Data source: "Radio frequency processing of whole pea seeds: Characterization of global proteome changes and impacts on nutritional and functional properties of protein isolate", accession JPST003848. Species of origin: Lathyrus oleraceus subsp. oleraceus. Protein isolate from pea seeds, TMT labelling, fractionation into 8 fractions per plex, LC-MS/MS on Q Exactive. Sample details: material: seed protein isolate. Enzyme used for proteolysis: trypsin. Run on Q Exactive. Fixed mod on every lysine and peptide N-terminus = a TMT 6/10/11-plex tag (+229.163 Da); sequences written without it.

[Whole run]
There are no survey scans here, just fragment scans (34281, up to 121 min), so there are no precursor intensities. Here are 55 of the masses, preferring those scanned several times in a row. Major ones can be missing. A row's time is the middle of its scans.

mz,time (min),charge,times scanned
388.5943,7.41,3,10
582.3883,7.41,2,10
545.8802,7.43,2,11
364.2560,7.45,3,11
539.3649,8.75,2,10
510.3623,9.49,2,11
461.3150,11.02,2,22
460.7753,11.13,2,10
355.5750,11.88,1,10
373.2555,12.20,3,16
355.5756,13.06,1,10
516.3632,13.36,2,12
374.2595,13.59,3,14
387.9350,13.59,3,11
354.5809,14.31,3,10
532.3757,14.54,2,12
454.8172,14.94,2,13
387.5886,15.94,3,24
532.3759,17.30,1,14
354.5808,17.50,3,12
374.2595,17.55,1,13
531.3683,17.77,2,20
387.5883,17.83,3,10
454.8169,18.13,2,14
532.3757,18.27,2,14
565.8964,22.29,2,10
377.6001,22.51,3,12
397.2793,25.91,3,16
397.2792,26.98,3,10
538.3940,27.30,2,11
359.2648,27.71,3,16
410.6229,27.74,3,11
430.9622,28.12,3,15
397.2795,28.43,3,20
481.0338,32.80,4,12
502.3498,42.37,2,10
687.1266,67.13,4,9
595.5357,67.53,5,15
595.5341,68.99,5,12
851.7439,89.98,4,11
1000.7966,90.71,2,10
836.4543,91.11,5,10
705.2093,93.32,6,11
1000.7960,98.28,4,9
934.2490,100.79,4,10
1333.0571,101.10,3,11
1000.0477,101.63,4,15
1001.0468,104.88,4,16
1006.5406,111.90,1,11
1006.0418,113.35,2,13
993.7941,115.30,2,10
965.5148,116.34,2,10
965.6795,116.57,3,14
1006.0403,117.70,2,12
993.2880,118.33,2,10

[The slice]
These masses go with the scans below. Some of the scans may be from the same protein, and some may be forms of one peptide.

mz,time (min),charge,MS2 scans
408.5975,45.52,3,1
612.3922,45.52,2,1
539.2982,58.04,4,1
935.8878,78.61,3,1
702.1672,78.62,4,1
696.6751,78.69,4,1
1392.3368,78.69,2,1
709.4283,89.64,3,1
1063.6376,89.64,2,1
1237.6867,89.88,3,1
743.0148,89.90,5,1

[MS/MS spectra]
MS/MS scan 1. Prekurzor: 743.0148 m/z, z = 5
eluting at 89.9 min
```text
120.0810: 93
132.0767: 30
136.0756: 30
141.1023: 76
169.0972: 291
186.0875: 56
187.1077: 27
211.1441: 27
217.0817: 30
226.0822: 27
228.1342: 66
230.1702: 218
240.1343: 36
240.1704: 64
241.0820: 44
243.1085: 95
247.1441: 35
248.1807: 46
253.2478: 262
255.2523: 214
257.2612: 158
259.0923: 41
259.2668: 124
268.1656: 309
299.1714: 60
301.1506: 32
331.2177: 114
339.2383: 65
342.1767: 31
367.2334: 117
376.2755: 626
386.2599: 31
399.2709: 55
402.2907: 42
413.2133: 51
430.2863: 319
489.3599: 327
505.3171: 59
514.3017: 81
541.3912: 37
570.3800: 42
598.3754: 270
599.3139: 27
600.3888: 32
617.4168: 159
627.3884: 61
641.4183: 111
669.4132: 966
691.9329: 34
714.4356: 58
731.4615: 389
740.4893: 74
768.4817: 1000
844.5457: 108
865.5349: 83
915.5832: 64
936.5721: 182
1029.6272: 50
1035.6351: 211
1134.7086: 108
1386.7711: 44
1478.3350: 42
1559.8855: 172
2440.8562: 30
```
Marked peaks:
  376.2755 y1 +K
  489.3599 y2 +I
  617.4168 y3 +Q
  731.4615 y4 +N
  844.5457 y5 +I
  915.5832 y6 +A
  1029.6272 y7 +N
  331.2177 b1 +T
  430.2863 b2 +V
  598.3754 b4 +PA
  669.4132 b5 +A
  768.4817 b6 +V
  865.5349 b7 +P
  936.5721 b8 +A
  1035.6351 b9 +V
  1134.7086 b10 +V
  600.3888 y3-NH3
  714.4356 y4-NH3
  402.2907 a2
  570.3800 a4
  641.4183 a5
  740.4893 a6
  141.1023 int. PA-CO
  169.0972 int. PA
  186.0875 int. GQ
  187.1077 int. SV
  217.0817 int. SE
  228.1342 int. NL
  240.1343 int. PAA
  241.0820 int. EE-H2O
  243.1085 int. NQ
  247.1441 int. VF
  259.0923 int. EE
  268.1656 int. VPA
  299.1714 int. LNA
  301.1506 int. SVN
  342.1767 int. NLN
  367.2334 int. VPAV
  413.2133 int. NLNA
  514.3017 int. PAVVF
  627.3884 int. PAVVFL
  120.0810 imm(F)
  230.1702 tag ion
Call: TVPAAVPAVVFLSGGQSEEEASVNLNAINQIK [0.99]
Protein: Fructose-bisphosphate aldolase, cytoplasmic isozyme 2 (P46257)

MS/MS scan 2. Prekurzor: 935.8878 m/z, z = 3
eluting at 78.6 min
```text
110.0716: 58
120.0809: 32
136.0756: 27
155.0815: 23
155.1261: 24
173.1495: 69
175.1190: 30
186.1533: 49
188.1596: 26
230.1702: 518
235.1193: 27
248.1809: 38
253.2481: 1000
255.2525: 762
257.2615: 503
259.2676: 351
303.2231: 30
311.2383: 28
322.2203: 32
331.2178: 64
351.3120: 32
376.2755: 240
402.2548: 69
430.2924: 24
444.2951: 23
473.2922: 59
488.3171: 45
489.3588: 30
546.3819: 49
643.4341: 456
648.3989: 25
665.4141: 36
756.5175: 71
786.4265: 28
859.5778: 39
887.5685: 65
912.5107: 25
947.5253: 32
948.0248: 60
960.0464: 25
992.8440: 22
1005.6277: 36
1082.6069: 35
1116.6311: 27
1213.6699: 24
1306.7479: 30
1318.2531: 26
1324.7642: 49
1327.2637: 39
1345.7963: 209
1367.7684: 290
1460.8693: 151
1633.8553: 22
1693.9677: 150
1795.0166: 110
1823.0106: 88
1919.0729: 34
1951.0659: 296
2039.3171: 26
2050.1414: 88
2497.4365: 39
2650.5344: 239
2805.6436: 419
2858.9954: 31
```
Marked peaks:
  376.2755 y1 +K
  489.3588 y2 +I
  546.3819 y3 +G
  643.4341 y4 +P
  322.2203 y4^2
  756.5175 y5 +L
  1460.8693 y12
  1919.0729 y16
  960.0464 y16^2
  331.2178 b1 +T
  402.2548 b2 +A
  473.2922 b3 +A
  887.5685 b5 +GK
  1345.7963 b9
  1823.0106 b13
  947.5253 b14^2 +A
  1951.0659 b15 +G
  2050.1414 b16 +V
  303.2231 a1
  859.5778 a5
  1795.0166 a13
  2805.6436 precursor
  120.0809 imm(F)
  230.1702 tag ion
  948.0248 b14^2 13C
Call: TAAGKPFVDVLNEAGVLPGIK, carrying a sodium ion in place of a proton (+21.982 Da) at an undetermined site [0.90]
Protein: Fructose-bisphosphate aldolase, cytoplasmic isozyme 2 (P46257)

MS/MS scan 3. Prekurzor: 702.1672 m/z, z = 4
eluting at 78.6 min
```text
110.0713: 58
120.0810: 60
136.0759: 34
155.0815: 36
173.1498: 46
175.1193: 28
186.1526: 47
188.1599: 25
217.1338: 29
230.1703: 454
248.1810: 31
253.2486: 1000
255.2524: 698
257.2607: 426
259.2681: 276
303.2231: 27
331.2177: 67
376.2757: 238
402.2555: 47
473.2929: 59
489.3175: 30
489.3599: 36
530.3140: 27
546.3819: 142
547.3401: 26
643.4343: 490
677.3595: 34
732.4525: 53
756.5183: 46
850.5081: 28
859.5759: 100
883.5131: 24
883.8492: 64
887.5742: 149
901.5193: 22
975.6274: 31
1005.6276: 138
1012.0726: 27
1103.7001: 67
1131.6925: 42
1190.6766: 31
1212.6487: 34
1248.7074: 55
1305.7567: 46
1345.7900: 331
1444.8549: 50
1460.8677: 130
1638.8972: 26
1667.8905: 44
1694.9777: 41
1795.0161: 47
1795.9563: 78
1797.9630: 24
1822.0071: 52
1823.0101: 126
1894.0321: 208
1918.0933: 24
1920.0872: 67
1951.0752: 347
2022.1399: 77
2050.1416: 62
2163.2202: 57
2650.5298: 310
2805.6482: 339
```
The same neutral mass as scan 2, at another charge and at about the same time. The peaks in common include scan 2's b15, b16, y1, y2, y3, y4, y5 and y12.
Marked peaks:
  376.2757 y1 +K
  489.3599 y2 +I
  546.3819 y3 +G
  643.4343 y4 +P
  756.5183 y5 +L
  1248.7074 y10
  1460.8677 y12 +VL
  331.2177 b1 +T
  402.2555 b2 +A
  473.2929 b3 +A
  530.3140 b4 +G
  887.5742 b5 +K
  1131.6925 b7 +PF
  1345.7900 b9 +VD
  1444.8549 b10 +V
  1823.0101 b13 +LNE(na)
  1894.0321 b14 +A
  1951.0752 b15 +G
  2050.1416 b16 +V
  2163.2202 b17 +L
  303.2231 a1
  859.5759 a5
  1103.7001 a7
  1795.0161 a13
  2022.1399 a16
  2805.6482 precursor
  120.0810 imm(F)
  230.1703 tag ion
Call: TAAGKPFVDVLNEAGVLPGIK plus a sodium ion in place of a proton (+21.982 Da), site not determined [0.90]
Protein: Fructose-bisphosphate aldolase, cytoplasmic isozyme 2 (P46257)

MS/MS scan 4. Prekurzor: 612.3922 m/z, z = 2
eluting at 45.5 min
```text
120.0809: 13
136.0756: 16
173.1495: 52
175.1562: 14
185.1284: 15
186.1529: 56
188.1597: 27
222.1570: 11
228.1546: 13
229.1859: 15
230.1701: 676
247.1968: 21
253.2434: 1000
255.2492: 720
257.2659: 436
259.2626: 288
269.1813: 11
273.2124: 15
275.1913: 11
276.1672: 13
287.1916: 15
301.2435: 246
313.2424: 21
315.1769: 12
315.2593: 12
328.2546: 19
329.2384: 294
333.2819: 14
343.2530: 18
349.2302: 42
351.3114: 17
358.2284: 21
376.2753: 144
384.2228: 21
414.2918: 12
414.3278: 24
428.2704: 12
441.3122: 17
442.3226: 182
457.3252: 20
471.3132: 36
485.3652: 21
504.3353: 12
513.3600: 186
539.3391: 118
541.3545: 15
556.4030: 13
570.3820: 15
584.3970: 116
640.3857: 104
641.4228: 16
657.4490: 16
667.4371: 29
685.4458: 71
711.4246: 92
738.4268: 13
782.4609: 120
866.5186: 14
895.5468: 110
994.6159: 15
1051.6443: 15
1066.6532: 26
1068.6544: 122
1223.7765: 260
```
Marked peaks:
  376.2753 y1 +K
  539.3391 y2 +Y
  640.3857 y3 +T
  711.4246 y4 +A
  782.4609 y5 +A
  895.5468 y6 +L
  329.2384 b1 +V
  442.3226 b2 +L
  513.3600 b3 +A
  584.3970 b4 +A
  685.4458 b5 +T
  667.4371 b5-H2O
  301.2435 a1
  414.3278 a2
  485.3652 a3
  556.4030 a4
  657.4490 a5
  1223.7765 precursor
  136.0756 imm(Y)
  230.1701 tag ion
Call: VLAATYK [0.99]
Protein: Fructose-bisphosphate aldolase, cytoplasmic isozyme 2 (P46257)

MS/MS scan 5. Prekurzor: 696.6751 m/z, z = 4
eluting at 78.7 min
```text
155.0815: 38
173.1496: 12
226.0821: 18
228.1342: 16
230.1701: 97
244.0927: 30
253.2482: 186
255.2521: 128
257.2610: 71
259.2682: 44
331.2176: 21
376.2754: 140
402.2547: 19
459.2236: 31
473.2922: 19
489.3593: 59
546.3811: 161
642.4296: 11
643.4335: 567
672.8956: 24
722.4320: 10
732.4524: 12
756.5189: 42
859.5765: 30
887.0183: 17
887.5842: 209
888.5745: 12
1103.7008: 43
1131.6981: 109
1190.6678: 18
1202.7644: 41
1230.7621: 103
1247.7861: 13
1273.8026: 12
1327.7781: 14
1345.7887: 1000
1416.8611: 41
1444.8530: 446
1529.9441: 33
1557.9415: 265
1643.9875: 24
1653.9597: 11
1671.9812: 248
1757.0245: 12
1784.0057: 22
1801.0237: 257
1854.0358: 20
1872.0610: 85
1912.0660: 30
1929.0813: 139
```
Relative to scan 3, the neutral mass is about 21.97 Da lighter. Recurring here: scan 3's b7, b9, b10, y1, y2, y3, y4 and y5. Shifted by that mass: that scan's b13 to 1801.0237, b14 to 1872.0610, b15 to 1929.0813.
Marked peaks:
  376.2754 y1 +K
  489.3593 y2 +I
  546.3811 y3 +G
  643.4335 y4 +P
  756.5189 y5 +L
  331.2176 b1 +T
  402.2547 b2 +A
  473.2922 b3 +A
  1131.6981 b7
  1230.7621 b8 +V
  1345.7887 b9 +D
  1444.8530 b10 +V
  1557.9415 b11 +L
  1671.9812 b12 +N
  1801.0237 b13 +E
  1872.0610 b14 +A
  1929.0813 b15 +G
  1327.7781 b9-H2O
  1653.9597 b12-H2O
  1784.0057 b13-NH3
  1854.0358 b14-H2O
  1912.0660 b15-NH3
  1103.7008 a7
  1202.7644 a8
  1416.8611 a10
  1529.9441 a11
  1643.9875 a12
  155.0815 int. PG
  226.0821 int. NE-H2O
  228.1342 int. LN
  244.0927 int. NE
  459.2236 int. PFVD
  230.1701 tag ion
Call: TAAGKPFVDVLNEAGVLPGIK [0.99]
Protein: Fructose-bisphosphate aldolase, cytoplasmic isozyme 2 (P46257)

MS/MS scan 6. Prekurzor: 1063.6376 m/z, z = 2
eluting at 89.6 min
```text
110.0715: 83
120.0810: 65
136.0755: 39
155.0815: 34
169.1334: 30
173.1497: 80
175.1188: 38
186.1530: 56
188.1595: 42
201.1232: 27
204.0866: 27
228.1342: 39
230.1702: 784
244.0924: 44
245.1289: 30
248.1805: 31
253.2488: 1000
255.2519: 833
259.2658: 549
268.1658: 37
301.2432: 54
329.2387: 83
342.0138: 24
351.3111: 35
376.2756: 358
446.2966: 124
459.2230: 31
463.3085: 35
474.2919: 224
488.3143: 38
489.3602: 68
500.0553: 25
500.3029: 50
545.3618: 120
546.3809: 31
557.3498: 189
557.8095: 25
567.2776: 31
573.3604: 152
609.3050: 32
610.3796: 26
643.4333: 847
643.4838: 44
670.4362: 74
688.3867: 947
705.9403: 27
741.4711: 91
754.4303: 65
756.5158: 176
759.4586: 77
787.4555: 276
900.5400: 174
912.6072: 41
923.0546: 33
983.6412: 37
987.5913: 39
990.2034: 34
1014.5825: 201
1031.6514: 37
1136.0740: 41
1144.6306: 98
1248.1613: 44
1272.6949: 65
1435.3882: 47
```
Against scan 5, the neutral mass is about 657.41 Da lighter. The peaks in common include that scan's y1, y2, y3, y4 and y5. Moved by the same mass: that scan's b7 to 474.2919 (b2 here), b8 to 573.3604 (b3 here), b9 to 688.3867 (b4 here), b10 to 787.4555 (b5 here), b11 to 900.5400 (b6 here).
Marked peaks:
  376.2756 y1 +K
  489.3602 y2 +I
  546.3809 y3 +G
  643.4333 y4 +P
  756.5158 y5 +L
  912.6072 y7 +GV
  983.6412 y8 +A
  474.2919 b2 +PF
  573.3604 b3 +V
  688.3867 b4 +D
  787.4555 b5 +V
  900.5400 b6 +L
  1014.5825 b7 +N
  446.2966 a2
  545.3618 a3
  759.4586 a5
  155.0815 int. PG
  228.1342 int. LN
  244.0924 int. NE
  268.1658 int. LPG
  120.0810 imm(F)
  230.1702 tag ion
Call: PFVDVLNEAGVLPGIK [0.99]
Protein: Fructose-bisphosphate aldolase, cytoplasmic isozyme 2 (P46257)

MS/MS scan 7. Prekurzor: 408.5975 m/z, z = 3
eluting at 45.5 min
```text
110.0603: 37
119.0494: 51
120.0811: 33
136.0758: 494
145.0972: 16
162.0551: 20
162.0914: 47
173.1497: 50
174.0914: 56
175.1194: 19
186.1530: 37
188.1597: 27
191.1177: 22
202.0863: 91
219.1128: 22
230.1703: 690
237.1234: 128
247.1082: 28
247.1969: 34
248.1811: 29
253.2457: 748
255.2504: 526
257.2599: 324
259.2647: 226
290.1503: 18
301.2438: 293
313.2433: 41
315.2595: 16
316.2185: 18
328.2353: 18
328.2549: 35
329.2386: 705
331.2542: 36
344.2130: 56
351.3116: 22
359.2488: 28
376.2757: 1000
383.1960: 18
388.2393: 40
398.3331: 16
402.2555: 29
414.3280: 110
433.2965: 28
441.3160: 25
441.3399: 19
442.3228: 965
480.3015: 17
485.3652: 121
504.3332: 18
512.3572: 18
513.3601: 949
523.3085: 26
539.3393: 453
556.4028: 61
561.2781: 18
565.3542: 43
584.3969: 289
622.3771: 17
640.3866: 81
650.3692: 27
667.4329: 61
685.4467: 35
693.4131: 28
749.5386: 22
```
The same neutral mass as scan 4, in a different charge state and at about the same time. Recurring here: scan 4's b1, b2, b3, b4, b5, y1, y2 and y3.
Marked peaks:
  376.2757 y1 +K
  539.3393 y2 +Y
  640.3866 y3 +T
  329.2386 b1 +V
  442.3228 b2 +L
  513.3601 b3 +A
  584.3969 b4 +A
  685.4467 b5 +T
  359.2488 y1-NH3
  622.3771 y3-H2O
  693.4131 y4-H2O
  667.4329 b5-H2O
  301.2438 a1
  414.3280 a2
  485.3652 a3
  556.4028 a4
  136.0758 imm(Y)
  230.1703 tag ion
Call: VLAATYK [0.98]
Protein: Fructose-bisphosphate aldolase, cytoplasmic isozyme 2 (P46257)

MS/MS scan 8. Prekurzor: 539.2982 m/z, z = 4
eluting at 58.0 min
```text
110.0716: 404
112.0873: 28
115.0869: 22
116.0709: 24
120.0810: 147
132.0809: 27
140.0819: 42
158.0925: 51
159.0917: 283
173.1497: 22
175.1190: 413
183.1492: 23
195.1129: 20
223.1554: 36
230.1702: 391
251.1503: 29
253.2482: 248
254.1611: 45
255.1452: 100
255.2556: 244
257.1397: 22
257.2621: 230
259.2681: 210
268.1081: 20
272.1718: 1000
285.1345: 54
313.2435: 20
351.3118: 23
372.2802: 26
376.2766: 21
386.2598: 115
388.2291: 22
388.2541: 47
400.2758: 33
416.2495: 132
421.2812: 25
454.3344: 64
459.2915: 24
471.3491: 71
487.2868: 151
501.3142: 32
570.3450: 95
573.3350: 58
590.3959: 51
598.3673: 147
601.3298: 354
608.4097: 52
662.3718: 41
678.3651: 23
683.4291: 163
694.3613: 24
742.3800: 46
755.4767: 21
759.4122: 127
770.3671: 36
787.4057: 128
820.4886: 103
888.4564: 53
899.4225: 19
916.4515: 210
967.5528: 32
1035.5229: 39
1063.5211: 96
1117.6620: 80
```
Marked peaks:
  175.1190 y1 +R
  272.1718 y2 +P
  416.2495 b1 +W
  487.2868 b2 +A
  601.3298 b3 +N
  787.4057 b4 +W
  916.4515 b5 +E
  1063.5211 b6 +F
  158.0925 y1-NH3
  254.1611 y2-H2O
  255.1452 y2-NH3
  899.4225 b5-NH3
  388.2541 a1
  459.2915 a2
  573.3350 a3
  759.4122 a4
  888.4564 a5
  1035.5229 a6
  223.1554 int. HL-CO
  251.1503 int. HL
  257.1397 int. FH-CO
  285.1345 int. FH
  471.3491 int. LK
  570.3450 int. KPD
  608.4097 int. HLK
  683.4291 int. LKPD
  755.4767 int. FHLK
  110.0716 imm(H)
  112.0873 imm(R-NH3)
  120.0810 imm(F)
  159.0917 imm(W)
  230.1702 tag ion
Call: WANWEFHLKPDPR [0.99]
Protein: Amine oxidase (KIW84_053182, A0A9D4WPS3)

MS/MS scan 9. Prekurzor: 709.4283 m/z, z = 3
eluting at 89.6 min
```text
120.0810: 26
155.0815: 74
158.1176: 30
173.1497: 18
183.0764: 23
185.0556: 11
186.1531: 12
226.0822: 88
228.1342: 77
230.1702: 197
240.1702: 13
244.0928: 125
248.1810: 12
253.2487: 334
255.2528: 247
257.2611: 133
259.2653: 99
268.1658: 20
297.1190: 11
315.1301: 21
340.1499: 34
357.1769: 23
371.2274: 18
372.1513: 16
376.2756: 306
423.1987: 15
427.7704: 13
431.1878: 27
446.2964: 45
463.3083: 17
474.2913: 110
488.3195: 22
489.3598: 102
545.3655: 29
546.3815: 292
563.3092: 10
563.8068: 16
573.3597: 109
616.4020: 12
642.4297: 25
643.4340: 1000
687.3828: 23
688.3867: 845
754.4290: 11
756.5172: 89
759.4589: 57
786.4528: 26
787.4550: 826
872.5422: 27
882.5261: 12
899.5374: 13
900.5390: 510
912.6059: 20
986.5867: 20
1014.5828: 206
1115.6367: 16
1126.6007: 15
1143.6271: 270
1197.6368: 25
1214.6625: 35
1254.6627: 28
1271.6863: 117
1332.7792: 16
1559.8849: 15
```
The same neutral mass as scan 6, at another charge and at about the same time. Shared peaks include that scan's b6, b7, y1, y2, y3, y4, y5 and y7.
Marked peaks:
  376.2756 y1 +K
  489.3598 y2 +I
  546.3815 y3 +G
  643.4340 y4 +P
  756.5172 y5 +L
  912.6059 y7 +GV
  474.2913 b2 +PF
  573.3597 b3 +V
  688.3867 b4 +D
  787.4550 b5 +V
  900.5390 b6 +L
  1014.5828 b7 +N
  1143.6271 b8 +E
  1214.6625 b9 +A
  1271.6863 b10 +G
  882.5261 b6-H2O
  1126.6007 b8-NH3
  1197.6368 b9-NH3
  1254.6627 b10-NH3
  446.2964 a2
  545.3655 a3
  759.4589 a5
  872.5422 a6
  986.5867 a7
  1115.6367 a8
  155.0815 int. PG
  226.0822 int. NE-H2O
  228.1342 int. LN
  244.0928 int. NE
  268.1658 int. LPG
  297.1190 int. NEA-H2O
  315.1301 int. NEA
  357.1769 int. LNE
  372.1513 int. NEAG
  120.0810 imm(F)
  230.1702 tag ion
Call: PFVDVLNEAGVLPGIK [0.99]
Protein: Fructose-bisphosphate aldolase, cytoplasmic isozyme 2 (P46257)

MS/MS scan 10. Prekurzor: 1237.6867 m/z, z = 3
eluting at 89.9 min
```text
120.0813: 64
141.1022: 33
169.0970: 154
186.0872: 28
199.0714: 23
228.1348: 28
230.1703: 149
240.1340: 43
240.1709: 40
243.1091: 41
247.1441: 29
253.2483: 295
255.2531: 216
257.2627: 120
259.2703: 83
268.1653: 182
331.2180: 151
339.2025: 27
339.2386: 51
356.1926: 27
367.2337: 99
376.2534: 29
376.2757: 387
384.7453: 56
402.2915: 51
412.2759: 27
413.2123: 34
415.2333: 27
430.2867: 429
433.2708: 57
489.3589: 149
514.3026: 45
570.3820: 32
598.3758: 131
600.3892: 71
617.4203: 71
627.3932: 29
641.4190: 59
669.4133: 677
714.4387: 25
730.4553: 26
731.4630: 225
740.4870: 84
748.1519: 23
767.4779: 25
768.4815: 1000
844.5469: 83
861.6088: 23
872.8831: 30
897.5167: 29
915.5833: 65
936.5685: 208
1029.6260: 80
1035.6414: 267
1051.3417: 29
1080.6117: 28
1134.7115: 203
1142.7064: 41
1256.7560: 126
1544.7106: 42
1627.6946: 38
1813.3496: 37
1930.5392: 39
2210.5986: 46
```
Same neutral mass as scan 1, in a different charge state and at about the same time. The peaks in common include that scan's b10, y1, y2, y3, y4, y5, y6 and y7.
Marked peaks:
  376.2757 y1 +K
  489.3589 y2 +I
  617.4203 y3 +Q
  731.4630 y4 +N
  844.5469 y5 +I
  915.5833 y6 +A
  1029.6260 y7 +N
  1142.7064 y8 +L
  1256.7560 y9 +N
  331.2180 b1 +T
  430.2867 b2 +V
  598.3758 b4 +PA
  669.4133 b5 +A
  768.4815 b6 +V
  936.5685 b8 +PA
  1035.6414 b9 +V
  1134.7115 b10 +V
  600.3892 y3-NH3
  714.4387 y4-NH3
  412.2759 b2-H2O
  402.2915 a2
  570.3820 a4
  641.4190 a5
  740.4870 a6
  141.1022 int. PA-CO
  169.0970 int. PA
  186.0872 int. GQ
  228.1348 int. NL
  240.1340 int. PAA
  243.1091 int. NQ
  247.1441 int. VF
  268.1653 int. VPA
  339.2025 int. VPAA
  356.1926 int. INQ
  367.2337 int. VPAV
  413.2123 int. NLNA
  514.3026 int. PAVVF
  120.0813 imm(F)
  230.1703 tag ion
Call: TVPAAVPAVVFLSGGQSEEEASVNLNAINQIK [0.99]
Protein: Fructose-bisphosphate aldolase, cytoplasmic isozyme 2 (P46257)

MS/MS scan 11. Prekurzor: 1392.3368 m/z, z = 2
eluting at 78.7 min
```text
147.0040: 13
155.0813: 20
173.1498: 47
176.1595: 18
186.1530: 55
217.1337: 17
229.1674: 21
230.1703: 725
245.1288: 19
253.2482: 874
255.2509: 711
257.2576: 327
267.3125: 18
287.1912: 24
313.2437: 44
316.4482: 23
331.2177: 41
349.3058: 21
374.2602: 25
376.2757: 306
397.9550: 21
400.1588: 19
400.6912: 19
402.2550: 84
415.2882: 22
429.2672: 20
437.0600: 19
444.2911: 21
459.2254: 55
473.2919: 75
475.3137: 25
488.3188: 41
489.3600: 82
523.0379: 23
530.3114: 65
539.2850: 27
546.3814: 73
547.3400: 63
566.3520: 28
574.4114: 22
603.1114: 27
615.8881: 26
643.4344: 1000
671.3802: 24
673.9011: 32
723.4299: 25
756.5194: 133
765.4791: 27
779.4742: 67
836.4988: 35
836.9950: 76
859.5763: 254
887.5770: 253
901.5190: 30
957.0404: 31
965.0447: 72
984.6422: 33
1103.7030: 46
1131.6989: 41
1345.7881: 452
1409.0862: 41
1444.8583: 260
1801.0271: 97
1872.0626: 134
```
The same neutral mass as scan 5, in a different charge state and at about the same time. The peaks in common include that scan's b10, b13, b14, y1, y2, y3, y4 and y5.
Marked peaks:
  376.2757 y1 +K
  489.3600 y2 +I
  546.3814 y3 +G
  643.4344 y4 +P
  756.5194 y5 +L
  331.2177 b1 +T
  402.2550 b2 +A
  473.2919 b3 +A
  530.3114 b4 +G
  887.5770 b5 +K
  1131.6989 b7 +PF
  1345.7881 b9 +VD
  1444.8583 b10 +V
  779.4742 b11^2 +L
  836.4988 b12^2 +N
  1801.0271 b13 +E
  1872.0626 b14 +A
  965.0447 b15^2 +G
  374.2602 a2
  859.5763 a5
  1103.7030 a7
  155.0813 int. PG
  217.1337 int. PF-CO
  245.1288 int. PF
  415.2882 int. GK
  459.2254 int. PFVD
  671.3802 int. PFVDVL
  230.1703 tag ion
Call: TAAGKPFVDVLNEAGVLPGIK [0.99]
Protein: Fructose-bisphosphate aldolase, cytoplasmic isozyme 2 (P46257)

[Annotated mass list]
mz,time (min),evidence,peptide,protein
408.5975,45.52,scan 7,VLAATYK,"Fructose-bisphosphate aldolase, cytoplasmic isozyme 2 (P46257)"
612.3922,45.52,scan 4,VLAATYK,"Fructose-bisphosphate aldolase, cytoplasmic isozyme 2 (P46257)"
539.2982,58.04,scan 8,WANWEFHLKPDPR,Amine oxidase (A0A9D4WPS3)
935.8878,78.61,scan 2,TAAGKPFVDVLNEAGVLPGIK + a sodium ion in place of a proton (+21.982 Da) (site open),"Fructose-bisphosphate aldolase, cytoplasmic isozyme 2 (P46257)"
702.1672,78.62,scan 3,TAAGKPFVDVLNEAGVLPGIK with a sodium ion in place of a proton (+21.982 Da); the site is not settled,"Fructose-bisphosphate aldolase, cytoplasmic isozyme 2 (P46257)"
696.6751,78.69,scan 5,TAAGKPFVDVLNEAGVLPGIK,"Fructose-bisphosphate aldolase, cytoplasmic isozyme 2 (P46257)"
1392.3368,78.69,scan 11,TAAGKPFVDVLNEAGVLPGIK,"Fructose-bisphosphate aldolase, cytoplasmic isozyme 2 (P46257)"
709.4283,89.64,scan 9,PFVDVLNEAGVLPGIK,"Fructose-bisphosphate aldolase, cytoplasmic isozyme 2 (P46257)"
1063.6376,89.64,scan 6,PFVDVLNEAGVLPGIK,"Fructose-bisphosphate aldolase, cytoplasmic isozyme 2 (P46257)"
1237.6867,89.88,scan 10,TVPAAVPAVVFLSGGQSEEEASVNLNAINQIK,"Fructose-bisphosphate aldolase, cytoplasmic isozyme 2 (P46257)"
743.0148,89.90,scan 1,TVPAAVPAVVFLSGGQSEEEASVNLNAINQIK,"Fructose-bisphosphate aldolase, cytoplasmic isozyme 2 (P46257)"

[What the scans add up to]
- Scans 1, 2, 3, 4, 5, 6, 7, 9, 10 and 11: 4 peptides of Fructose-bisphosphate aldolase, cytoplasmic isozyme 2 (P46257). These scans cover residues 84-104, 205-211 and 255-286 of its 359 residues.